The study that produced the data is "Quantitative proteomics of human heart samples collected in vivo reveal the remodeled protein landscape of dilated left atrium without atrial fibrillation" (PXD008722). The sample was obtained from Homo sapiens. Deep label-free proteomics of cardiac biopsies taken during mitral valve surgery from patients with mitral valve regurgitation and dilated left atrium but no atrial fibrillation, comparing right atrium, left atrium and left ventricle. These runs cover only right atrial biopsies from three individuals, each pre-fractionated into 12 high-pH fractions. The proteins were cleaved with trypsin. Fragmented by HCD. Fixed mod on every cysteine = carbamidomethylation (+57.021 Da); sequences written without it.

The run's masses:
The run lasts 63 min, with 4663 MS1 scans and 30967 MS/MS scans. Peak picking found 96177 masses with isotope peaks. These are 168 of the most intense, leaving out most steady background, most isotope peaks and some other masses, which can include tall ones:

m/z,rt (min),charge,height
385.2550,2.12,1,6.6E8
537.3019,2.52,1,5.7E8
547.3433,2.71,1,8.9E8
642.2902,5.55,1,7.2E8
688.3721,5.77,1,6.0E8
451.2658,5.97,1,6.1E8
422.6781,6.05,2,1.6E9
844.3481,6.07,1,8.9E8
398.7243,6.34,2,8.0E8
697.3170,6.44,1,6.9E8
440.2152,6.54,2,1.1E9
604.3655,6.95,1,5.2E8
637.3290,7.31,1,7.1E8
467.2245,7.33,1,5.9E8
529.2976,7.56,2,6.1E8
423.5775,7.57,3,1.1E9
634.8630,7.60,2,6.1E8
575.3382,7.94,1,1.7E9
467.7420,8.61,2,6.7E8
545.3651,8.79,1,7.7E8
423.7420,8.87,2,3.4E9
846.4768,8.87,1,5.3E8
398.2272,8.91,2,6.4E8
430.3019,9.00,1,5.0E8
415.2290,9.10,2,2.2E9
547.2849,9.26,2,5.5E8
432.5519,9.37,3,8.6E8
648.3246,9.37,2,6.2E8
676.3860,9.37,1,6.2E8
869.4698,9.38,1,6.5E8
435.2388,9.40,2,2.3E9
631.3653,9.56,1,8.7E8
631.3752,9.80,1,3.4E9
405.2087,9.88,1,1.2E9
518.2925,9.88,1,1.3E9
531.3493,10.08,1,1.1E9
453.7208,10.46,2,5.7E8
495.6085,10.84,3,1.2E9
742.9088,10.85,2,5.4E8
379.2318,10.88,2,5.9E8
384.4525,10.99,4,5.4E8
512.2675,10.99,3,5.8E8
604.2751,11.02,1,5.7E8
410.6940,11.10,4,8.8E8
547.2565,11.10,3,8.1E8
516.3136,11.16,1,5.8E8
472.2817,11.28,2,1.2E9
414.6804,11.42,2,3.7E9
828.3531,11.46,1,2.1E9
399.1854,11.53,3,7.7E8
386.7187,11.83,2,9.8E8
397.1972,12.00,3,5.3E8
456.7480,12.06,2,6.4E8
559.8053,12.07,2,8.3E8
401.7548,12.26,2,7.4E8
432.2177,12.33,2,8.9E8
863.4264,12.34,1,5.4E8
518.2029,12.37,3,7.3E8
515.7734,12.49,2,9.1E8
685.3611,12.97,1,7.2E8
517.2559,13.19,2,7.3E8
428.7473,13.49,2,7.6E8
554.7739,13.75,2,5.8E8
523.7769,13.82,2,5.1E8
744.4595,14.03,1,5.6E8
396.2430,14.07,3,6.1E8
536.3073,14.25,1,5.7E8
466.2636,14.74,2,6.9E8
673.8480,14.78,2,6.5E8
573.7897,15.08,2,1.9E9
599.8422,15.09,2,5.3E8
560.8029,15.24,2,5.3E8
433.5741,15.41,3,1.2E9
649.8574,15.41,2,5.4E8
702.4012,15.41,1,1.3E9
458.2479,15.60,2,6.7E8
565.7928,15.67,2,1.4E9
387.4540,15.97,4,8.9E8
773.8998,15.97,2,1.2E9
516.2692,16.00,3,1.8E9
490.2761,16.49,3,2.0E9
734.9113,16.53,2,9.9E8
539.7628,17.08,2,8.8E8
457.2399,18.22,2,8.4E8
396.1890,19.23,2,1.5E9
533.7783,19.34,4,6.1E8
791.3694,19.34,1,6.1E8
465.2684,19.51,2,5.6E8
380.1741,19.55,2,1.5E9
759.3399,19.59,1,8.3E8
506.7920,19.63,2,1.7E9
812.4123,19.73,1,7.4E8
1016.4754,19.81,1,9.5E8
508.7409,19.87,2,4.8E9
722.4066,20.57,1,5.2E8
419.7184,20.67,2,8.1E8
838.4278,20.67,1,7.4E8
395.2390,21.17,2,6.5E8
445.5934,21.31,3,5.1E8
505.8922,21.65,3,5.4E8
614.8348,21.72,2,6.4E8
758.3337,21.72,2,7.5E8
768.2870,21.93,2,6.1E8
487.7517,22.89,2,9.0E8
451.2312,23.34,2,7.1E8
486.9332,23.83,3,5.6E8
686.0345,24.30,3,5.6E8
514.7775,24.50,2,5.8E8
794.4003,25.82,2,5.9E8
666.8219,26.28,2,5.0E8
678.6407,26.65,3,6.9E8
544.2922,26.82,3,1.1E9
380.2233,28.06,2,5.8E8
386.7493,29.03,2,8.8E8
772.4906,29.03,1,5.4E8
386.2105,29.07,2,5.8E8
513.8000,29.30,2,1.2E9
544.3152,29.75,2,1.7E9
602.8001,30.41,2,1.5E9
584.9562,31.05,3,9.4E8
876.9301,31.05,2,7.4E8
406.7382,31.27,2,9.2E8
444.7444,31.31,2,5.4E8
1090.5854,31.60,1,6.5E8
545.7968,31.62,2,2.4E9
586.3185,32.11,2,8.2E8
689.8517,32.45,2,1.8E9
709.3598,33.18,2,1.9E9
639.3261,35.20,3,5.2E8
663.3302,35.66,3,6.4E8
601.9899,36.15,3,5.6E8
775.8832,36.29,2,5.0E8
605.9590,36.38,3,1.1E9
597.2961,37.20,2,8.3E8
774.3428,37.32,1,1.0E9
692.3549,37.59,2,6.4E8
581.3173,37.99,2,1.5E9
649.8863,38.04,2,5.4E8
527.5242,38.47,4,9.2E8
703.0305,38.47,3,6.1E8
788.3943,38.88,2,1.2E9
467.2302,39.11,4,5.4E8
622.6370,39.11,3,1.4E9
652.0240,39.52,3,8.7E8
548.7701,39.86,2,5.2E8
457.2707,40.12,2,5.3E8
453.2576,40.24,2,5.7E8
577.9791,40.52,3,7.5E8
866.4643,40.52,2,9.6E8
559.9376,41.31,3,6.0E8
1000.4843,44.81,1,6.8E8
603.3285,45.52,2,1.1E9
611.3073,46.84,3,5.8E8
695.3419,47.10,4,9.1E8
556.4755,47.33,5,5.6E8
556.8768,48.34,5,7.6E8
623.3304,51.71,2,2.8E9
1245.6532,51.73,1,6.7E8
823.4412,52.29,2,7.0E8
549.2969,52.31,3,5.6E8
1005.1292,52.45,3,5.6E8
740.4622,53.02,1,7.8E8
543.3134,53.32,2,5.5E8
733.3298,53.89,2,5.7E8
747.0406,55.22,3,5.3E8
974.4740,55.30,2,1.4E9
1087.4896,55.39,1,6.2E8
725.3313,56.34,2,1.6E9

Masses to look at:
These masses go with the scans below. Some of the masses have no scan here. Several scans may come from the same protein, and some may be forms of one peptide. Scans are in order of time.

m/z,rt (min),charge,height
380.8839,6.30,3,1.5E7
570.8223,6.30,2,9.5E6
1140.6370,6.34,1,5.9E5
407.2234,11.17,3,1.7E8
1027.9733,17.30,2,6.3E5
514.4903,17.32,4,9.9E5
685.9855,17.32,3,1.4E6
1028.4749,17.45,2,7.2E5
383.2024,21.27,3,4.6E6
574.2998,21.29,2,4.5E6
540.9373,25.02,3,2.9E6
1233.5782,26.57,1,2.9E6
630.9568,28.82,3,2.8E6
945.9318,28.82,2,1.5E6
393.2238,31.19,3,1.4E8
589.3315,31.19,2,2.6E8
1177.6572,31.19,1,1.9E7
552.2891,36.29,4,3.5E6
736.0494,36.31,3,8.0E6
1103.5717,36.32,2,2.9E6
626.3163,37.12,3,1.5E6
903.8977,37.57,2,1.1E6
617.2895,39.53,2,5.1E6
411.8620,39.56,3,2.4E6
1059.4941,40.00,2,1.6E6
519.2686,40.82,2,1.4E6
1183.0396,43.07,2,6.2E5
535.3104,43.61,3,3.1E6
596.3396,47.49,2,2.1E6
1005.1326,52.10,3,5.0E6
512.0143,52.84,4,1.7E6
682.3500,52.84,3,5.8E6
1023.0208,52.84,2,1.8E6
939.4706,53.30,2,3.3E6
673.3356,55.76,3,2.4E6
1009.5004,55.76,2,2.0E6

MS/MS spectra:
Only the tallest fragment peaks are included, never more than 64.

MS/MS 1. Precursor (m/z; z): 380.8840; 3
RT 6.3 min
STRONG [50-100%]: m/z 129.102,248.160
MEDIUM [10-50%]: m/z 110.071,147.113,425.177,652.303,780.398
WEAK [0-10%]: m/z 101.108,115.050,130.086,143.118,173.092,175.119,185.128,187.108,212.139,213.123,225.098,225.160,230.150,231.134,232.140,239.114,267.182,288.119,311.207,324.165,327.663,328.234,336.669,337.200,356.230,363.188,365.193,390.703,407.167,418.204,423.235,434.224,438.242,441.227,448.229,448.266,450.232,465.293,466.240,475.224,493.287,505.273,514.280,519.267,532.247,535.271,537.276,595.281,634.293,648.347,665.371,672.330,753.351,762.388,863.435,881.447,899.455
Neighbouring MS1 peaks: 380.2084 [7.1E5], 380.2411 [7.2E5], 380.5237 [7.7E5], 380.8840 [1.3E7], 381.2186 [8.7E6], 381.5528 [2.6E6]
Matched peaks:
m/z 147.11: y1 +K
m/z 248.16: y2 +T
m/z 363.19: y3 +D
m/z 434.22: y4 +A
m/z 535.27: y5 +T
m/z 672.33: y6 +H
m/z 336.67: y6++
m/z 899.46: y9 +GGI
m/z 450.23: y9++
m/z 514.28: y10++ +K
m/z 356.23: b4
m/z 129.10: y1-H2O
m/z 130.09: y1-NH3
m/z 230.15: y2-H2O
m/z 231.13: y2-NH3
m/z 173.09: y3-H2O++
m/z 327.66: y6-H2O++
m/z 881.45: y9-H2O
m/z 441.23: y9-H2O++
m/z 505.27: y10-H2O++
m/z 225.16: b2-NH3
m/z 438.24: b9-H2O++
m/z 328.23: a4
m/z 115.05: int GG
m/z 239.11: int HT
m/z 288.12: int TAD
m/z 365.19: int GGIH
m/z 423.24: int IHTA
m/z 425.18: int HTAD
m/z 101.11: imm. K
m/z 110.07: imm. H
Putative peptide: IKGGIHTADTK, firm, 99%
From: RNA 3'-terminal phosphate cyclase (RTCA, O00442)

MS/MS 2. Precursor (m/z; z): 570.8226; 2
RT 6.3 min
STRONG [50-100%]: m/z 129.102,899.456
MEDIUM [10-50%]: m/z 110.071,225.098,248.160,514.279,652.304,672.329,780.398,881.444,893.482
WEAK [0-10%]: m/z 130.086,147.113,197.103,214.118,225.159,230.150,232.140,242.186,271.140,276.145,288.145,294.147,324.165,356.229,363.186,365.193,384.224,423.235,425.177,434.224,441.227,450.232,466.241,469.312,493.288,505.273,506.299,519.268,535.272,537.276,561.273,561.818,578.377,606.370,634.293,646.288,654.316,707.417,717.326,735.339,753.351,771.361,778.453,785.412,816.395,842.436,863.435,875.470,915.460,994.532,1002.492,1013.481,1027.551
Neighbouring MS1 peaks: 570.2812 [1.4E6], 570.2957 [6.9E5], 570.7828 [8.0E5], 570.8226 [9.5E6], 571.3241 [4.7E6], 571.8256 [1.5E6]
The same neutral mass as scan 1, in a different charge state and at about the same time. Shared peaks include scan 1's y2, y3, y4, y5, y6, y9, y9++ and y10++.
Matched peaks:
m/z 147.11: y1 +K
m/z 248.16: y2 +T
m/z 363.19: y3 +D
m/z 434.22: y4 +A
m/z 535.27: y5 +T
m/z 672.33: y6 +H
m/z 785.41: y7 +I
m/z 842.44: y8 +G
m/z 899.46: y9 +G
m/z 450.23: y9++
m/z 1027.55: y10 +K
m/z 514.28: y10++
m/z 242.19: b2 +IK
m/z 356.23: b4 +GG
m/z 469.31: b5 +I
m/z 606.37: b6 +H
m/z 707.42: b7 +T
m/z 778.45: b8 +A
m/z 893.48: b9 +D
m/z 994.53: b10 +T
m/z 129.10: y1-H2O
m/z 130.09: y1-NH3
m/z 230.15: y2-H2O
m/z 654.32: y6-H2O
m/z 881.44: y9-H2O
m/z 441.23: y9-H2O++
m/z 505.27: y10-H2O++
m/z 225.16: b2-NH3
m/z 875.47: b9-H2O
m/z 578.38: a6
m/z 561.82: precursor-H2O++
m/z 365.19: int GGIH
m/z 423.24: int IHTA
m/z 425.18: int HTAD
m/z 110.07: imm. H
Putative peptide: IKGGIHTADTK, firm, 99%
From: RNA 3'-terminal phosphate cyclase (RTCA, O00442)

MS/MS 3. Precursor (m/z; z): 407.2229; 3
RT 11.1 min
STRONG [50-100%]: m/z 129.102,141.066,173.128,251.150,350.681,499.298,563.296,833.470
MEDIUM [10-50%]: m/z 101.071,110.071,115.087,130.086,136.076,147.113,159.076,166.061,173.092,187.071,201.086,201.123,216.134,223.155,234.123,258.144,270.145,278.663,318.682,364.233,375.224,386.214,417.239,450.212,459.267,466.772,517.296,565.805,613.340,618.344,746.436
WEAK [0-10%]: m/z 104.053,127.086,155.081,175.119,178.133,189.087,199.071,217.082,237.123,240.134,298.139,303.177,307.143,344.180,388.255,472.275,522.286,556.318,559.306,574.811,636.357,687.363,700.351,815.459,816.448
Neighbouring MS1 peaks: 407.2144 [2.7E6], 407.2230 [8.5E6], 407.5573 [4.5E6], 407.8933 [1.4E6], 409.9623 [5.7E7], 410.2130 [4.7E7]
Matched peaks:
m/z 147.11: y1 +K
m/z 388.26: y3 +LQ
m/z 517.30: y4 +E
m/z 618.34: y5 +T
m/z 746.44: y6 +K
m/z 833.47: y7 +S
m/z 417.24: y7++
m/z 466.77: y8++ +V
m/z 574.81: y10++ +DT
m/z 187.07: b2 +AD
m/z 129.10: y1-H2O
m/z 130.09: y1-NH3
m/z 258.14: y2-NH3
m/z 815.46: y7-H2O
m/z 816.45: y7-NH3
m/z 565.81: y10-H2O++
m/z 159.08: a2
m/z 344.18: int TEL
m/z 472.28: int KTEL
m/z 101.07: imm. Q
Putative peptide: ADTVSKTELQK, firm, 99%
From: Septin-10 (SEPTIN10, Q9P0V9)

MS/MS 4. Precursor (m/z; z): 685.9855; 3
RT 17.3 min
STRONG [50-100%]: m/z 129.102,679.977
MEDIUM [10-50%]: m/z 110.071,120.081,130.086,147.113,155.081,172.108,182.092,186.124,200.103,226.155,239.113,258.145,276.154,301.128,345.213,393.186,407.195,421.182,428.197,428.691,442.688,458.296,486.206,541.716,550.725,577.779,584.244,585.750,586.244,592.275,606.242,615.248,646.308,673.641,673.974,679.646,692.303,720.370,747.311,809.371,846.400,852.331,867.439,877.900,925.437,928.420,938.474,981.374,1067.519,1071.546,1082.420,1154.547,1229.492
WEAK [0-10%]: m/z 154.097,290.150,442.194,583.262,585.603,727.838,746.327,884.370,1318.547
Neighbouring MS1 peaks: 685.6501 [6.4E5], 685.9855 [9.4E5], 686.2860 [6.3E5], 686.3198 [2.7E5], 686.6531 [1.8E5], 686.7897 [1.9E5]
Matched peaks:
m/z 147.11: y1 +K
m/z 276.15: y2 +E
m/z 407.20: y3 +M
m/z 592.28: y5 +GQ
m/z 720.37: y6 +K
m/z 867.44: y7 +F
m/z 938.47: y8 +A
m/z 1067.52: y9 +E
m/z 1154.55: y10 +S
m/z 577.78: y10++
m/z 646.31: y11++ +H
m/z 727.84: y12++ +Y
m/z 809.37: y13++ +Y
m/z 877.90: y14++ +H
m/z 585.60: y14+++
m/z 928.42: y15++ +T
m/z 200.10: b2 +QA
m/z 129.10: y1-H2O
m/z 130.09: y1-NH3
m/z 258.15: y2-H2O
m/z 182.09: b2-H2O
m/z 421.18: b4-NH3
m/z 583.26: b5-H2O
m/z 584.24: b5-NH3
m/z 746.33: b6-H2O
m/z 747.31: b6-NH3
m/z 884.37: b7-NH3
m/z 442.19: b7-H2O++
m/z 442.69: b7-NH3++
m/z 486.21: b8-NH3++
m/z 550.73: b9-NH3++
m/z 585.75: b10-H2O++
m/z 586.24: b10-NH3++
m/z 1318.55: b11-NH3
m/z 172.11: a2
m/z 679.65: precursor-H2O+++
m/z 679.98: precursor-NH3+++
m/z 186.12: int KG
m/z 239.11: int TH
m/z 301.13: int HY
m/z 110.07: imm. H
m/z 120.08: imm. F
Putative peptide: QATHYYHSEAFKGQMEK as its M+1 isotope, firm, 99%
From: A-kinase anchor protein SPHKAP (SPHKAP, Q2M3C7)

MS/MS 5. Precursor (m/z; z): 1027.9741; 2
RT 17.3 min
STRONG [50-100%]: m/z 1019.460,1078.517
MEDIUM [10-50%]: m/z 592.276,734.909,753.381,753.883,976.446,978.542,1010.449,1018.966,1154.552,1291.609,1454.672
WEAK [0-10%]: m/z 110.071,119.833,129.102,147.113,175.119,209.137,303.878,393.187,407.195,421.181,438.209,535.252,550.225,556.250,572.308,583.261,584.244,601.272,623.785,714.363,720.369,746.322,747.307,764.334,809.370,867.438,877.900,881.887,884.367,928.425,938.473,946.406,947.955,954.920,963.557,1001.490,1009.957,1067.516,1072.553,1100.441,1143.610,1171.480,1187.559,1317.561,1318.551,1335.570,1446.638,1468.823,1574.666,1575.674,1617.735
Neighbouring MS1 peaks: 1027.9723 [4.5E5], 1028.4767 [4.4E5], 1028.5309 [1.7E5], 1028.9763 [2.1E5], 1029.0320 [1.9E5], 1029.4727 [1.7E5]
Matched peaks:
m/z 147.11: y1 +K
m/z 407.20: y3 +ME
m/z 535.25: y4 +Q
m/z 592.28: y5 +G
m/z 720.37: y6 +K
m/z 867.44: y7 +F
m/z 938.47: y8 +A
m/z 1067.52: y9 +E
m/z 1154.55: y10 +S
m/z 1291.61: y11 +H
m/z 1454.67: y12 +Y
m/z 1617.74: y13 +Y
m/z 809.37: y13++
m/z 877.90: y14++ +H
m/z 928.43: y15++ +T
m/z 438.21: b4
m/z 601.27: b5 +Y
m/z 764.33: b6 +Y
m/z 1335.57: b11
m/z 954.92: b16++
m/z 129.10: y1-H2O
m/z 421.18: b4-NH3
m/z 583.26: b5-H2O
m/z 584.24: b5-NH3
m/z 746.32: b6-H2O
m/z 747.31: b6-NH3
m/z 884.37: b7-NH3
m/z 1100.44: b9-NH3
m/z 1171.48: b10-NH3
m/z 1317.56: b11-H2O
m/z 1318.55: b11-NH3
m/z 1446.64: b12-NH3
m/z 881.89: b15-NH3++
m/z 946.41: b16-NH3++
m/z 1018.97: precursor-H2O++
m/z 1019.46: precursor-NH3++
m/z 110.07: imm. H
Putative peptide: QATHYYHSEAFKGQMEK, firm, 99%
From: A-kinase anchor protein SPHKAP (SPHKAP, Q2M3C7)

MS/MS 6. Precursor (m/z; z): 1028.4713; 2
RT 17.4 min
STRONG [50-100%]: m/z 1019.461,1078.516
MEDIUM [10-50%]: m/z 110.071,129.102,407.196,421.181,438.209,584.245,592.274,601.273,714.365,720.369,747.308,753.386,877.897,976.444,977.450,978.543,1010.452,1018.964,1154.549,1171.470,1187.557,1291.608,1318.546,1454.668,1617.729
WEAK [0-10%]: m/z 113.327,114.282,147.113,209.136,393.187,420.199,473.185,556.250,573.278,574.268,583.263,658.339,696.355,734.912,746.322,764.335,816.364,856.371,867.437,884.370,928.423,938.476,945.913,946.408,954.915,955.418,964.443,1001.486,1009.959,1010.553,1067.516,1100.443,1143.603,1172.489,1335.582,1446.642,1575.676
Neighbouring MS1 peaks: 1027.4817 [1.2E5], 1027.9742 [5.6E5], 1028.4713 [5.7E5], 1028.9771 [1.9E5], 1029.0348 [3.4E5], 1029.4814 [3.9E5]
Matched peaks:
m/z 147.11: y1 +K
m/z 407.20: y3 +ME
m/z 592.27: y5 +GQ
m/z 720.37: y6 +K
m/z 867.44: y7 +F
m/z 938.48: y8 +A
m/z 1067.52: y9 +E
m/z 1154.55: y10 +S
m/z 1291.61: y11 +H
m/z 1454.67: y12 +Y
m/z 1617.73: y13 +Y
m/z 877.90: y14++ +H
m/z 928.42: y15++ +T
m/z 438.21: b4
m/z 601.27: b5 +Y
m/z 764.34: b6 +Y
m/z 1335.58: b11
m/z 954.92: b16++
m/z 129.10: y1-H2O
m/z 574.27: y5-H2O
m/z 420.20: b4-H2O
m/z 421.18: b4-NH3
m/z 583.26: b5-H2O
m/z 584.25: b5-NH3
m/z 746.32: b6-H2O
m/z 747.31: b6-NH3
m/z 884.37: b7-NH3
m/z 1100.44: b9-NH3
m/z 1171.47: b10-NH3
m/z 1318.55: b11-NH3
m/z 1446.64: b12-NH3
m/z 816.36: b14-NH3++
m/z 945.91: b16-H2O++
m/z 946.41: b16-NH3++
m/z 573.28: a5
m/z 1018.96: precursor-H2O++
m/z 1019.46: precursor-NH3++
m/z 110.07: imm. H
m/z 955.42: b16++ 13C
Putative peptide: QATHYYHSEAFKGQMEK as its M+1 isotope, firm, 99%
From: A-kinase anchor protein SPHKAP (SPHKAP, Q2M3C7)

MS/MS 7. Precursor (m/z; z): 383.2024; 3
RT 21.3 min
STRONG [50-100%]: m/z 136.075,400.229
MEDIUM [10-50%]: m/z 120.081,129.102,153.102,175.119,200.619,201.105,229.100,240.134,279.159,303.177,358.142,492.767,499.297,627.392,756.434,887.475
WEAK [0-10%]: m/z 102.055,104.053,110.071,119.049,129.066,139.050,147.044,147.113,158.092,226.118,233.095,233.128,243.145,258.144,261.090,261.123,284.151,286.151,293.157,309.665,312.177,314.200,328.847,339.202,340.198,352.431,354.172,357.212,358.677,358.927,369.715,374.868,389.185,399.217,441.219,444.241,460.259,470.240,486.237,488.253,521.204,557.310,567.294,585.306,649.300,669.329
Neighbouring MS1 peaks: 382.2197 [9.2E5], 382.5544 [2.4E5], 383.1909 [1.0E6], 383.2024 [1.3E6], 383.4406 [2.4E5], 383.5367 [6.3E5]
Matched peaks:
m/z 175.12: y1 +R
m/z 303.18: y3 +GA
m/z 400.23: y4 +P
m/z 200.62: y4++
m/z 499.30: y5 +V
m/z 627.39: y6 +K
m/z 314.20: y6++
m/z 756.43: y7 +E
m/z 887.48: y8 +M
m/z 444.24: y8++
m/z 492.77: y9++ +P
m/z 328.85: y9+++
m/z 261.12: b2 +YP
m/z 521.20: b4 +ME
m/z 649.30: b5 +K
m/z 158.09: y1-NH3
m/z 286.15: y3-NH3
m/z 369.72: y7-H2O++
m/z 233.13: a2
m/z 129.07: int GA
m/z 201.11: int PM-CO
m/z 226.12: int PGA
m/z 229.10: int PM
m/z 233.10: int ME-CO
m/z 240.13: int EK-H2O
m/z 258.14: int EK
m/z 261.09: int ME
m/z 339.20: int EKV-H2O
m/z 357.21: int EKV
m/z 358.14: int PME
m/z 389.19: int MEK
m/z 486.24: int PMEK
m/z 488.25: int MEKV
m/z 585.31: int PMEKV
m/z 102.06: imm. E
m/z 104.05: imm. M
m/z 136.08: imm. Y
Putative peptide: YPMEKVPGAR, firm, 99%
From: Dysferlin (DYSF, O75923)

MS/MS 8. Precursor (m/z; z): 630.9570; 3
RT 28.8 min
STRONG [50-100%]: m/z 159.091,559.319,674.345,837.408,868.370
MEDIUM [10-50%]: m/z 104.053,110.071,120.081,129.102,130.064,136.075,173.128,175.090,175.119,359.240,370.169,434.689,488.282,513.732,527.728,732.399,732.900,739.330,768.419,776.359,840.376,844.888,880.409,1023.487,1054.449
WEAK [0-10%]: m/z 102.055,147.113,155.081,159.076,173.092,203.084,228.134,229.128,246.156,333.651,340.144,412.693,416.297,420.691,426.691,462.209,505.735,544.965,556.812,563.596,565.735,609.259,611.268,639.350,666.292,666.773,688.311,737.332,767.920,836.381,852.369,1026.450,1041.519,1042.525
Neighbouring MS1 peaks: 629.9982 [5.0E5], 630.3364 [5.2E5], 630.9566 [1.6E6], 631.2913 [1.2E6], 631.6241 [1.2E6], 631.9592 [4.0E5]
Matched peaks:
m/z 175.12: y1 +R
m/z 246.16: y2 +A
m/z 359.24: y3 +I
m/z 488.28: y4 +E
m/z 559.32: y5 +A
m/z 674.35: y6 +D
m/z 837.41: y7 +Y
m/z 1023.49: y8 +W
m/z 776.36: y12++
m/z 844.89: y13++ +H
m/z 563.60: y13+++
m/z 880.41: y14++ +A
m/z 203.08: b2 +MA
m/z 340.14: b3 +H
m/z 611.27: b5 +RD
m/z 739.33: b6 +Q
m/z 370.17: b6++
m/z 868.37: b7 +E
m/z 434.69: b7++
m/z 1054.45: b8 +W
m/z 527.73: b8++
m/z 609.26: b9++ +Y
m/z 666.77: b10++ +D
m/z 229.13: y2-NH3
m/z 836.38: y13-NH3++
m/z 175.09: a2
m/z 840.38: a7
m/z 1026.45: a8
m/z 102.06: imm. E
m/z 104.05: imm. M
m/z 110.07: imm. H
m/z 136.08: imm. Y
m/z 159.09: imm. W
Putative peptide: MAHRDQEWYDAEIAR, firm, 99%
From: Coiled-coil domain-containing protein 50 (CCDC50, Q8IVM0)

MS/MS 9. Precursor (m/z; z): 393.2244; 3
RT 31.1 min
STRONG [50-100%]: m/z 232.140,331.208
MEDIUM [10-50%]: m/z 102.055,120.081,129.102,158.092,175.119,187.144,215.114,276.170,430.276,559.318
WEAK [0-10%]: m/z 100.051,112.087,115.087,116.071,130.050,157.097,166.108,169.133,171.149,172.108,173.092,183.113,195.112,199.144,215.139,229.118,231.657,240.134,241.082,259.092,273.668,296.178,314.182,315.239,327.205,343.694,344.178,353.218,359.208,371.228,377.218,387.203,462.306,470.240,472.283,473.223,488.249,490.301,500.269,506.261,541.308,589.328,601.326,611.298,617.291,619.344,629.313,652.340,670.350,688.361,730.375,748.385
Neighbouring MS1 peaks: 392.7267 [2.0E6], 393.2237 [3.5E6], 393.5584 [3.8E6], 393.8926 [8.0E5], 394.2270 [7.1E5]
Matched peaks:
m/z 175.12: y1 +R
m/z 232.14: y2 +G
m/z 331.21: y3 +V
m/z 166.11: y3++
m/z 430.28: y4 +V
m/z 559.32: y5 +E
m/z 688.36: y6 +E
m/z 276.17: b2 +FK
m/z 377.22: b3 +T
m/z 490.30: b4 +I
m/z 619.34: b5 +E
m/z 748.39: b6 +E
m/z 158.09: y1-NH3
m/z 215.11: y2-NH3
m/z 314.18: y3-NH3
m/z 541.31: y5-H2O
m/z 670.35: y6-H2O
m/z 359.21: b3-H2O
m/z 730.38: b6-H2O
m/z 462.31: a4
m/z 589.33: precursor++
m/z 129.10: int VG-CO
m/z 157.10: int VG
m/z 171.15: int VV-CO
m/z 187.14: int TI-CO
m/z 199.14: int VV
m/z 215.14: int TI
m/z 229.12: int EV
m/z 241.08: int EE-H2O
m/z 259.09: int EE
m/z 344.18: int TIE
m/z 473.22: int TIEE
m/z 102.06: imm. E
m/z 112.09: imm. R-NH3
m/z 120.08: imm. F
Putative peptide: FKTIEEVVGR, firm, 98%
From: Aldehyde dehydrogenase, mitochondrial (ALDH2, P05091)

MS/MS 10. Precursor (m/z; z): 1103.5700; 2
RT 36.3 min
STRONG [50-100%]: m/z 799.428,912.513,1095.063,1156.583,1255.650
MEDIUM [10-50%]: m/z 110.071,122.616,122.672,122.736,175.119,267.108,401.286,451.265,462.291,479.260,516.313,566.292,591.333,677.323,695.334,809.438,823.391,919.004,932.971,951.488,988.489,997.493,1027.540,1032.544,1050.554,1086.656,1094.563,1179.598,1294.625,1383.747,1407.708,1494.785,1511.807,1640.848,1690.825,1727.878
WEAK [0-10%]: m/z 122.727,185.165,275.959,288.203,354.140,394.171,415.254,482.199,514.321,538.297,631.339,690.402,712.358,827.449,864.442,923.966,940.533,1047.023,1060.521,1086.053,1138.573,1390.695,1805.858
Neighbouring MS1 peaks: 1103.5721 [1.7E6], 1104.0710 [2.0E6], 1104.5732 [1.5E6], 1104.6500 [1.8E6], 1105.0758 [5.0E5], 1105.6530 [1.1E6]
Matched peaks:
m/z 175.12: y1 +R
m/z 288.20: y2 +L
m/z 401.29: y3 +I
m/z 516.31: y4 +D
m/z 631.34: y5 +D
m/z 799.43: y7 +PA
m/z 912.51: y8 +L
m/z 1027.54: y9 +D
m/z 1156.58: y10 +E
m/z 1255.65: y11 +V
m/z 1383.75: y12 +K
m/z 1511.81: y13 +Q
m/z 1640.85: y14 +E
m/z 1727.88: y15 +S
m/z 864.44: y15++
m/z 932.97: y16++ +H
m/z 997.49: y17++ +E
m/z 1047.02: y18++ +V
m/z 479.26: b4
m/z 566.29: b5 +S
m/z 695.33: b6 +E
m/z 823.39: b7 +Q
m/z 951.49: b8 +K
m/z 1050.55: b9 +V
m/z 1179.60: b10 +E
m/z 1294.63: b11 +D
m/z 1407.71: b12 +L
m/z 1690.83: b15 +PAD
m/z 1805.86: b16 +D
m/z 1138.57: y10-H2O
m/z 1494.79: y13-NH3
m/z 923.97: y16-H2O++
m/z 988.49: y17-H2O++
m/z 677.32: b6-H2O
m/z 1032.54: b9-H2O
m/z 185.17: a2
m/z 451.27: a4
m/z 538.30: a5
m/z 1094.56: precursor-H2O++
m/z 1095.06: precursor-NH3++
m/z 267.11: int EH
m/z 354.14: int EHS
m/z 482.20: int HSEQ
m/z 110.07: imm. H
Putative peptide: LVEHSEQKVEDLPADDILR, firm, 99%
From: Dysferlin (DYSF, O75923)

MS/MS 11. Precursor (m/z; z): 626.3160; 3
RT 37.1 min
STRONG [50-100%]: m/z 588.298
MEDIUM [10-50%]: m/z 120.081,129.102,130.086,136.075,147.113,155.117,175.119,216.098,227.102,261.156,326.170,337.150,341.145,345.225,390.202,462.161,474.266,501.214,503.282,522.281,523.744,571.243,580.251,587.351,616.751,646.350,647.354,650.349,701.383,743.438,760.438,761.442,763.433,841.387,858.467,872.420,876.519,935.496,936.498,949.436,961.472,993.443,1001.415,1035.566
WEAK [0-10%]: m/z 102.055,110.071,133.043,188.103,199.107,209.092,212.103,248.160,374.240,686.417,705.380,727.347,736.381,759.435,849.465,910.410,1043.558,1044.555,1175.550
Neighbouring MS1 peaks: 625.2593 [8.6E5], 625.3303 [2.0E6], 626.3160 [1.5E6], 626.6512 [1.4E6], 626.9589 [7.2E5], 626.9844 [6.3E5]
Matched peaks:
m/z 147.11: y1 +K
m/z 261.16: y2 +N
m/z 374.24: y3 +I
m/z 503.28: y4 +E
m/z 650.35: y5 +F
m/z 763.43: y6 +I
m/z 876.52: y7 +I
m/z 727.35: b7
m/z 841.39: b8 +N
m/z 1001.42: b9 +C
m/z 501.21: b9++
m/z 129.10: y1-H2O
m/z 130.09: y1-NH3
m/z 390.20: int IFE
m/z 102.06: imm. E
m/z 120.08: imm. F
m/z 133.04: imm. C(cam)
Putative peptide: GNRPNSTNCIIFEINK, firm, 99%
From: A-kinase anchor protein SPHKAP (SPHKAP, Q2M3C7)

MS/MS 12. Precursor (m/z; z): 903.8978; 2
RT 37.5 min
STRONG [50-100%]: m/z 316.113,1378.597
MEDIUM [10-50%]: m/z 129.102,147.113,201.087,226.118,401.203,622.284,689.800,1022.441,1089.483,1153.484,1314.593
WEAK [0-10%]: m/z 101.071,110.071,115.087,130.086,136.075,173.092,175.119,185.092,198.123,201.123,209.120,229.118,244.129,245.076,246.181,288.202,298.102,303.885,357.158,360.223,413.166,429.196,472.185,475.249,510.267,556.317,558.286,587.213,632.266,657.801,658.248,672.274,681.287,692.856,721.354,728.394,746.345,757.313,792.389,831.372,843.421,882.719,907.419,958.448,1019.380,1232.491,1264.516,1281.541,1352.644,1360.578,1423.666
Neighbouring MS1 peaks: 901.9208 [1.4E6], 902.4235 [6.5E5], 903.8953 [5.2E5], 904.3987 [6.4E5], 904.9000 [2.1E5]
Matched peaks:
m/z 147.11: y1 +K
m/z 246.18: y2 +V
m/z 360.22: y3 +N
m/z 475.25: y4 +D
m/z 622.28: y5 +M[Oxidation]
m/z 721.35: y6 +V
m/z 792.39: y7 +A
m/z 907.42: y8 +D
m/z 1022.44: y9 +D
m/z 1153.48: y10 +M
m/z 1281.54: y11 +Q
m/z 1378.60: y12 +P
m/z 689.80: y12++
m/z 746.35: y13++ +L
m/z 201.09: b2 +AE
m/z 316.11: b3 +D
m/z 429.20: b4 +L
m/z 129.10: y1-H2O
m/z 130.09: y1-NH3
m/z 558.29: y5-CH4SO
m/z 728.39: y7-CH4SO
m/z 843.42: y8-CH4SO
m/z 958.45: y9-CH4SO
m/z 1089.48: y10-CH4SO
m/z 1264.52: y11-NH3
m/z 632.27: y11-H2O++
m/z 1314.59: y12-CH4SO
m/z 1360.58: y12-H2O
m/z 657.80: y12-CH4SO++
m/z 681.29: y12-NH3++
m/z 298.10: b3-H2O
m/z 173.09: a2
m/z 401.20: a4
m/z 198.12: int PQ-CO
m/z 201.12: int DL-CO
m/z 226.12: int PQ
m/z 229.12: int DL
m/z 245.08: int ED
m/z 357.16: int PQM
m/z 472.19: int PQMD
m/z 587.21: int PQMDD
m/z 658.25: int PQMDDA
m/z 101.07: imm. Q
Putative peptide: AEDLPQMDDAVM[Oxidation]DNVK, firm, 99%
From: Dysferlin (DYSF, O75923)

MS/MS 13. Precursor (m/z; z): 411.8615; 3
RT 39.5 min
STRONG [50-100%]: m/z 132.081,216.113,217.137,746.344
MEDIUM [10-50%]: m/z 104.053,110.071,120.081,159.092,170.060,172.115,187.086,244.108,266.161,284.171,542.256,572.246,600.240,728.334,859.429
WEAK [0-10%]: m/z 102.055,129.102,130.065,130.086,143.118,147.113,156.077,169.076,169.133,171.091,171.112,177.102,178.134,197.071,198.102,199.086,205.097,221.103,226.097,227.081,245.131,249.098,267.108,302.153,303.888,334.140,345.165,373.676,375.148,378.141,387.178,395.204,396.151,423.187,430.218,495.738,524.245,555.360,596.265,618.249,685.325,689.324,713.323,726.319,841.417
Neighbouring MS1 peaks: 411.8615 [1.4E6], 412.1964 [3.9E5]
Matched peaks:
m/z 147.11: y1 +K
m/z 284.17: y2 +H
m/z 542.26: y4 +EE
m/z 689.32: y5 +F
m/z 345.17: y5++
m/z 746.34: y6 +G
m/z 373.68: y6++
m/z 859.43: y7 +I
m/z 430.22: y7++
m/z 495.74: y8++ +M
m/z 244.11: b2 +GW
m/z 375.15: b3 +M
m/z 129.10: y1-H2O
m/z 130.09: y1-NH3
m/z 266.16: y2-H2O
m/z 395.20: y3-H2O
m/z 198.10: y3-H2O++
m/z 524.25: y4-H2O
m/z 728.33: y6-H2O
m/z 841.42: y7-H2O
m/z 226.10: b2-H2O
m/z 216.11: a2
m/z 143.12: int IG-CO
m/z 171.11: int IG
m/z 177.10: int GF-CO
m/z 205.10: int GF
m/z 217.14: int MI-CO
m/z 245.13: int MI
m/z 249.10: int EH-H2O
m/z 267.11: int EH
m/z 302.15: int MIG
m/z 334.14: int GFE
m/z 378.14: int EEH-H2O
m/z 396.15: int EEH
m/z 102.06: imm. E
m/z 104.05: imm. M
m/z 110.07: imm. H
m/z 120.08: imm. F
m/z 159.09: imm. W
Putative peptide: GWMIGFEEHK, firm, 99%
From: Dysferlin (DYSF, O75923)

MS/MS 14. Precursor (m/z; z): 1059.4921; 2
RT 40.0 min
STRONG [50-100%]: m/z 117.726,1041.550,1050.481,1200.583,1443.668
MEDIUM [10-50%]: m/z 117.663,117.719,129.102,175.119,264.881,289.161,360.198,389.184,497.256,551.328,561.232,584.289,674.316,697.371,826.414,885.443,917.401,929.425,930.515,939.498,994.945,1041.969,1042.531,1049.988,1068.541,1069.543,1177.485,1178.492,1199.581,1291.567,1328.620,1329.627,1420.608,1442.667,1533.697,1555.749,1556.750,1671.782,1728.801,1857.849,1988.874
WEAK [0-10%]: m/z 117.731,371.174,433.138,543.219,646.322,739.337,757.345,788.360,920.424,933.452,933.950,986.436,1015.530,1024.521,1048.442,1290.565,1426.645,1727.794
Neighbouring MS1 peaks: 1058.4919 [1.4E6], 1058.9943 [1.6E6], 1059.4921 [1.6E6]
Matched peaks:
m/z 175.12: y1 +R
m/z 289.16: y2 +N
m/z 1069.54: y9
m/z 1200.58: y10 +M
m/z 1329.63: y11 +E
m/z 1443.67: y12 +N
m/z 1556.75: y13 +L
m/z 1671.78: y14 +D
m/z 1728.80: y15 +G
m/z 1857.85: y16 +E
m/z 929.43: y16++
m/z 1988.87: y17 +M
m/z 994.95: y17++
m/z 389.18: b3 +KME
m/z 561.23: b5 +GD
m/z 674.32: b6 +L
m/z 788.36: b7 +N
m/z 917.40: b8 +E
m/z 1048.44: b9 +M
m/z 1177.49: b10 +E
m/z 1290.57: b11 +I
m/z 1426.65: y12-NH3
m/z 920.42: y16-H2O++
m/z 986.44: y17-NH3++
m/z 371.17: b3-H2O
m/z 543.22: b5-H2O
m/z 757.35: b13-H2O++
m/z 646.32: a6
m/z 1049.99: precursor-H2O++
m/z 1050.48: precursor-NH3++
m/z 433.14: int MEGD
m/z 1178.49: b10 13C
m/z 1291.57: b11 13C
Putative peptide: KMEGDLNEMEIQLGH[Oxidation]SNR as its M+1 isotope, firm, 98%
From: Myosin-13 (MYH13, Q9UKX3)

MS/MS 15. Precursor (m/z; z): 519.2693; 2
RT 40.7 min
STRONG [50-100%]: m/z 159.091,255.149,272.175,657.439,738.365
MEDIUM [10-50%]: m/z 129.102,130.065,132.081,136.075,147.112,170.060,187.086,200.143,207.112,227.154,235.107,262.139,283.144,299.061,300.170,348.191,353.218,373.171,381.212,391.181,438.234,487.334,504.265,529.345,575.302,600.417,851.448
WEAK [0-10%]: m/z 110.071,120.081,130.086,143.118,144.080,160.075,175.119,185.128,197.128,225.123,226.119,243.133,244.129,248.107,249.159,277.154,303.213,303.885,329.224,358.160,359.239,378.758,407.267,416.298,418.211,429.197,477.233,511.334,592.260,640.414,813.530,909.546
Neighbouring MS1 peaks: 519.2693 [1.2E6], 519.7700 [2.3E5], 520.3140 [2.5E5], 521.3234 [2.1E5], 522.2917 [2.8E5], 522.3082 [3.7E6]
Matched peaks:
m/z 147.11: y1 +K
m/z 262.14: y2 +D
m/z 391.18: y3 +E
m/z 504.27: y4 +L
m/z 575.30: y5 +A
m/z 738.37: y6 +Y
m/z 851.45: y7 +L
m/z 300.17: b2 +WL
m/z 129.10: y1-H2O
m/z 130.09: y1-NH3
m/z 244.13: y2-H2O
m/z 373.17: y3-H2O
m/z 272.18: a2
m/z 348.19: int LYA
m/z 358.16: int LED
m/z 429.20: int ALED
m/z 477.23: int YALE
m/z 136.08: imm. Y
m/z 159.09: imm. W
Putative peptide: WLYALEDK, firm, 99%
From: A-kinase anchor protein SPHKAP (SPHKAP, Q2M3C7)

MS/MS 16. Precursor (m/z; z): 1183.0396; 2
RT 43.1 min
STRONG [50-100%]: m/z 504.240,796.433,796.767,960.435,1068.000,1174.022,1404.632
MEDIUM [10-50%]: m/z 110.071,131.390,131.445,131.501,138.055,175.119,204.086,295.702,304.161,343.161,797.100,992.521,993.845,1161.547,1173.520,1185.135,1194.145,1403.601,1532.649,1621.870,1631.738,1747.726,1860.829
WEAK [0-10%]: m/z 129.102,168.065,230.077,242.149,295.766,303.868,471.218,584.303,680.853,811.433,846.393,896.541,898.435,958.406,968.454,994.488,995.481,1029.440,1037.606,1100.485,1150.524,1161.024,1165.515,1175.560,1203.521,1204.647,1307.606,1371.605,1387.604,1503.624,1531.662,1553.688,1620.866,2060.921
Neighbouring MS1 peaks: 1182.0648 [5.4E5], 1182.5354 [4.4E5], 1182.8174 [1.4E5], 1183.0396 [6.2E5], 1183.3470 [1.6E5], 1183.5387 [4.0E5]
Matched peaks:
m/z 175.12: y1 +R
m/z 304.16: y2 +E
m/z 504.24: y4 +AE
m/z 230.08: b2 +ND
m/z 343.16: b3 +L
m/z 471.22: b4 +Q
m/z 584.30: b5 +L
m/z 811.43: b7 +QV
m/z 1173.52: precursor-NH3++
m/z 1174.02: precursor-NH3++ 13C
Putative peptide: NDLQLQVQSETEN[Deamidated]LMDAEER as its M+2 isotope, speculative, 30%; or NDLQLQVQ[Deamidated]SETENLMDAEER as its M+2 isotope, speculative, 15%
From: Myosin-13 (MYH13, Q9UKX3), if the peptide is right

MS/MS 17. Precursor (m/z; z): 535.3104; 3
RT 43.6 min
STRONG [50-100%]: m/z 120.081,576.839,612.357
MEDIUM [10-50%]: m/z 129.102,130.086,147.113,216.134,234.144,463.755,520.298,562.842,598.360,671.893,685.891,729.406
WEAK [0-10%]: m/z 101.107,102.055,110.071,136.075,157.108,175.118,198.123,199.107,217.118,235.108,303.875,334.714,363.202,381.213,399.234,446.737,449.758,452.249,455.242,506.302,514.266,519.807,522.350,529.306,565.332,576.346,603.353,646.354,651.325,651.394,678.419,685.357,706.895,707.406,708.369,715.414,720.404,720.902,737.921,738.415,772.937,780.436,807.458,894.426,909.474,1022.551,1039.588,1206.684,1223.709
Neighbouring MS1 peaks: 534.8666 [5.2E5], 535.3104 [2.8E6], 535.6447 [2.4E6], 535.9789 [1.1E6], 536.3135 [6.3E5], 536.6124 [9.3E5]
Matched peaks:
m/z 147.11: y1 +K
m/z 234.14: y2 +S
m/z 381.21: y3 +F
m/z 452.25: y4 +A
m/z 565.33: y5 +I
m/z 678.42: y6 +I
m/z 807.46: y7 +E
m/z 646.35: y11++
m/z 157.11: b2++ +RR
m/z 334.71: b5++ +LLE
m/z 399.23: b6++ +E
m/z 463.76: b7++ +E
m/z 1039.59: b8 +I
m/z 520.30: b8++
m/z 576.84: b9++ +I
m/z 1223.71: b10 +A
m/z 612.36: b10++
m/z 685.89: b11++ +F
m/z 729.41: b12++ +S
m/z 129.10: y1-H2O
m/z 130.09: y1-NH3
m/z 216.13: y2-H2O
m/z 217.12: y2-NH3
m/z 363.20: y3-H2O
m/z 522.35: b4-NH3
m/z 651.39: b5-NH3
m/z 780.44: b6-NH3
m/z 909.47: b7-NH3
m/z 455.24: b7-NH3++
m/z 1206.68: b10-NH3
m/z 603.35: b10-H2O++
m/z 720.40: b12-H2O++
m/z 529.31: precursor-H2O+++
m/z 235.11: int FS
m/z 101.11: imm. K
m/z 102.06: imm. E
m/z 120.08: imm. F
m/z 720.90: b12-H2O++ 13C
Putative peptide: RRLLEEEIIAFSK, firm, 99%
From: Septin-10 (SEPTIN10, Q9P0V9)

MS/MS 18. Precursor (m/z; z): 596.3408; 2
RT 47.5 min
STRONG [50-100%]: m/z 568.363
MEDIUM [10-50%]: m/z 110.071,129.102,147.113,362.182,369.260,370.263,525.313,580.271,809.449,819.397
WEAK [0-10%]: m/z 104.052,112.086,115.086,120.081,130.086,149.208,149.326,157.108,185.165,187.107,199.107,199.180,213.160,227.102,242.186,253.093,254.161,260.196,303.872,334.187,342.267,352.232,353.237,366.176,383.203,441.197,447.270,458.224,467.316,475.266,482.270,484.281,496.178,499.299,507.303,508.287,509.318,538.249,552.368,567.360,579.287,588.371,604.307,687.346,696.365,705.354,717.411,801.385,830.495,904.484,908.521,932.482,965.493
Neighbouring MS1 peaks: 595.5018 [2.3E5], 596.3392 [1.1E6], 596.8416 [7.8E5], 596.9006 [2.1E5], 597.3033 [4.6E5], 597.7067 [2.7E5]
Matched peaks:
m/z 147.11: y1 +K
m/z 260.20: y2 +L
m/z 588.37: y5 +TNI
m/z 717.41: y6 +E
m/z 830.50: y7 +L
m/z 484.28: y8++ +H
m/z 362.18: b3 +[Gln->pyro-Glu]-QLH
m/z 475.27: b4 +L
m/z 604.31: b5 +E
m/z 705.35: b6 +T
m/z 819.40: b7 +N
m/z 932.48: b8 +I
m/z 129.10: y1-H2O
m/z 130.09: y1-NH3
m/z 242.19: y2-H2O
m/z 687.35: b6-H2O
m/z 801.39: b7-H2O
m/z 334.19: a3
m/z 447.27: a4
m/z 904.48: a8
m/z 458.22: int LETN
m/z 110.07: imm. H
Putative peptide: [Gln->pyro-Glu]-QLHLETNILK, firm, 99%
From: A-kinase anchor protein SPHKAP (SPHKAP, Q2M3C7)

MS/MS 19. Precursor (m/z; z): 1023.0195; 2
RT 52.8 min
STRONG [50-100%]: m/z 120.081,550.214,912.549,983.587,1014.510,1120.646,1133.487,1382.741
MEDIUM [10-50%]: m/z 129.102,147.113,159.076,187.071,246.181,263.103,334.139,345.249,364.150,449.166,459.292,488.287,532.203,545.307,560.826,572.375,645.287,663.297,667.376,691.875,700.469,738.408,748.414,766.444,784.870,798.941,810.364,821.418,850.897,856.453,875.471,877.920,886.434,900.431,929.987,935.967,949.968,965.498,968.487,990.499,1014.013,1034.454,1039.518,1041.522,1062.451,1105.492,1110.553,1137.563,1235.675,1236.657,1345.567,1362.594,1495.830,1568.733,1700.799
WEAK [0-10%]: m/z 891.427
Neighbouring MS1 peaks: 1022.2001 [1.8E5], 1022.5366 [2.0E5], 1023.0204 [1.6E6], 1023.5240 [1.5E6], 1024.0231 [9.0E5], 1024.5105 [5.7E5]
Matched peaks:
m/z 147.11: y1 +K
m/z 246.18: y2 +V
m/z 345.25: y3 +V
m/z 459.29: y4 +N
m/z 572.38: y5 +L
m/z 700.47: y6 +K
m/z 912.55: y8 +PD
m/z 983.59: y9 +A
m/z 1120.65: y10 +H
m/z 560.83: y10++
m/z 1235.68: y11 +D
m/z 1382.74: y12 +F
m/z 691.88: y12++
m/z 1495.83: y13 +L
m/z 748.41: y13++
m/z 798.94: y14++ +T
m/z 856.45: y15++ +D
m/z 929.99: y16++ +F
m/z 965.50: y17++ +A
m/z 187.07: b2 +DA
m/z 334.14: b3 +F
m/z 449.17: b4 +D
m/z 550.21: b5 +T
m/z 663.30: b6 +L
m/z 810.36: b7 +F
m/z 1062.45: b9 +DH
m/z 1133.49: b10 +A
m/z 1345.57: b12 +PD
m/z 1700.80: b15 +KLN
m/z 850.90: b15++
m/z 900.43: b16++ +V
m/z 949.97: b17++ +V
m/z 129.10: y1-H2O
m/z 532.20: b5-H2O
m/z 645.29: b6-H2O
m/z 1568.73: b14-H2O
m/z 784.87: b14-H2O++
m/z 891.43: b16-H2O++
m/z 159.08: a2
m/z 1034.45: a9
m/z 1105.49: a10
m/z 1014.01: precursor-H2O++
m/z 1014.51: precursor-NH3++
m/z 263.10: int FD
m/z 364.15: int FDT
m/z 667.38: int PDKLNV
m/z 120.08: imm. F
Putative peptide: DAFDTLFDHAPDKLNVVK, firm, 99%
From: Alpha-parvin (PARVA, Q9NVD7)

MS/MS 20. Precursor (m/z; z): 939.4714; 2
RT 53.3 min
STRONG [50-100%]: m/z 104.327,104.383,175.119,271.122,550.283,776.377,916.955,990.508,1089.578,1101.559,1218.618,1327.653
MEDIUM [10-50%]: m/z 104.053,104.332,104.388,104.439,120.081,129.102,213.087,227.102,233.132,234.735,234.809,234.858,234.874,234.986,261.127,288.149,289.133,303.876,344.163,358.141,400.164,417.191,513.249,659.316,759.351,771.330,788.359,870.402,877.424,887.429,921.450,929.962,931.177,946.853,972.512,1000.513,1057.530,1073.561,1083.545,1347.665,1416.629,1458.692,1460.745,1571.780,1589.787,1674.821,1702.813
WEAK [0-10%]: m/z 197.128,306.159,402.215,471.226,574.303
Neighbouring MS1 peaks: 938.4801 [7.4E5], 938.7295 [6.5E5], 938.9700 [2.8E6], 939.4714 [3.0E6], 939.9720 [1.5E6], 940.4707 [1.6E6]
Matched peaks: -
Putative peptide: unknown

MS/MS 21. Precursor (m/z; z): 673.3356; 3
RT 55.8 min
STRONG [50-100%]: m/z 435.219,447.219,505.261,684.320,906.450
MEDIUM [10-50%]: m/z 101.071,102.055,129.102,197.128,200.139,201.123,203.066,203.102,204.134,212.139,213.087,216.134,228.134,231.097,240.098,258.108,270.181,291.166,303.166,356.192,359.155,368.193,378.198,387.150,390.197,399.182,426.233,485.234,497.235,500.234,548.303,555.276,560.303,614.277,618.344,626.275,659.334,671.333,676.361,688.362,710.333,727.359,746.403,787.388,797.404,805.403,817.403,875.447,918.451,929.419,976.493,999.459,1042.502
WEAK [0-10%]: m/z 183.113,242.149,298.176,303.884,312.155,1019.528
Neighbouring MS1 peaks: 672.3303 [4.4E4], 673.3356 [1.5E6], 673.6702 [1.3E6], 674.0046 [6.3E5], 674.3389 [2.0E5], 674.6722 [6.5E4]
Matched peaks:
m/z 204.13: y2 +GK
m/z 505.26: y5 +AET
m/z 618.34: y6 +I
m/z 746.40: y7 +Q
m/z 875.45: y8 +E
m/z 976.49: y9 +T
m/z 228.13: b2 +NL
m/z 356.19: b3 +Q
m/z 485.23: b4 +E
m/z 614.28: b5 +E
m/z 727.36: b6 +I
m/z 929.42: b8 +SD
m/z 1042.50: b9 +L
m/z 129.10: y1-H2O
m/z 710.33: b6-NH3
m/z 200.14: a2
m/z 359.16: int TEQ
m/z 387.15: int QEE
m/z 500.23: int LQEE
m/z 101.07: imm. Q
m/z 102.06: imm. E
Putative peptide: NLQEEISDLTEQIAETGK, firm, 99%
From: Myosin-13 (MYH13, Q9UKX3)

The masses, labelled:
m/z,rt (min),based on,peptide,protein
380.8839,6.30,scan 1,IKGGIHTADTK,RTCA
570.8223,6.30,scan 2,IKGGIHTADTK,RTCA
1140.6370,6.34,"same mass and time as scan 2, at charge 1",IKGGIHTADTK,RTCA
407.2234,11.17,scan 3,ADTVSKTELQK,SEPTIN10
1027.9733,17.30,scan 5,QATHYYHSEAFKGQMEK,SPHKAP
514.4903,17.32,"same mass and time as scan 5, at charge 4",QATHYYHSEAFKGQMEK,SPHKAP
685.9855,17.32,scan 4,QATHYYHSEAFKGQMEK as its M+1 isotope,SPHKAP
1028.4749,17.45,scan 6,QATHYYHSEAFKGQMEK as its M+1 isotope,SPHKAP
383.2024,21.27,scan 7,YPMEKVPGAR,DYSF
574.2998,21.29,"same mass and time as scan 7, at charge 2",YPMEKVPGAR,DYSF
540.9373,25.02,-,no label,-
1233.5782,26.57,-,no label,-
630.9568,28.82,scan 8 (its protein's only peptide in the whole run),MAHRDQEWYDAEIAR,CCDC50 (rests on one peptide)
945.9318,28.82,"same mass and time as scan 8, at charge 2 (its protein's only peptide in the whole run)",MAHRDQEWYDAEIAR,CCDC50 (rests on one peptide)
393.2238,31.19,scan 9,FKTIEEVVGR,ALDH2
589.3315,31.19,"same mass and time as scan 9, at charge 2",FKTIEEVVGR,ALDH2
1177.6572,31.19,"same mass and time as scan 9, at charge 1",FKTIEEVVGR,ALDH2
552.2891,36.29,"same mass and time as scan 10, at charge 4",LVEHSEQKVEDLPADDILR,DYSF
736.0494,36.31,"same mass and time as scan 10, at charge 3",LVEHSEQKVEDLPADDILR,DYSF
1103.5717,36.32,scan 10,LVEHSEQKVEDLPADDILR,DYSF
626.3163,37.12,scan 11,GNRPNSTNCIIFEINK,SPHKAP
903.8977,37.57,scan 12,AEDLPQMDDAVM[Oxidation]DNVK,DYSF
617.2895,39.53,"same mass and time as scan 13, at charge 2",GWMIGFEEHK,DYSF
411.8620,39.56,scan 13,GWMIGFEEHK,DYSF
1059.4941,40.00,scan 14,KMEGDLNEMEIQLGH[Oxidation]SNR as its M+1 isotope,MYH13
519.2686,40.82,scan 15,WLYALEDK,SPHKAP
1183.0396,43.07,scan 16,NDLQLQVQSETEN[Deamidated]LMDAEER as its M+2 isotope (only a guess),"MYH13, if the peptide is right"
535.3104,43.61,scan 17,RRLLEEEIIAFSK,SEPTIN10
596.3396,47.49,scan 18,[Gln->pyro-Glu]-QLHLETNILK,SPHKAP
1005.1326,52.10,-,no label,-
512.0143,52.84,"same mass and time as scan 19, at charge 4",DAFDTLFDHAPDKLNVVK,PARVA
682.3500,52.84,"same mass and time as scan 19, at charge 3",DAFDTLFDHAPDKLNVVK,PARVA
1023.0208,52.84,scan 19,DAFDTLFDHAPDKLNVVK,PARVA
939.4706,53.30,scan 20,no label,-
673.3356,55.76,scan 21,NLQEEISDLTEQIAETGK,MYH13
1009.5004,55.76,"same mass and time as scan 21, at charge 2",NLQEEISDLTEQIAETGK,MYH13

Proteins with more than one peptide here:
- Scans 3 and 17: 2 peptides of Septin-10 (SEPTIN10, Q9P0V9). These scans cover residues 210-220 and 410-422 of its 454 residues.
- Scans 4, 5, 6, 11, 15 and 18: 4 peptides of A-kinase anchor protein SPHKAP (SPHKAP, Q2M3C7). These scans cover residues 162-177, 189-198, 264-271 and 318-334 of its 1700 residues.
- Scans 7, 10, 12 and 13: 4 peptides of Dysferlin (DYSF, O75923). These scans cover residues 388-403, 564-582, 838-847 and 1842-1851 of its 2080 residues.
- Scans 14 and 21: 2 peptides of Myosin-13 (MYH13, Q9UKX3). These scans cover residues 1508-1525 and 1621-1638 of its 1938 residues. Scan 16 may belong here too.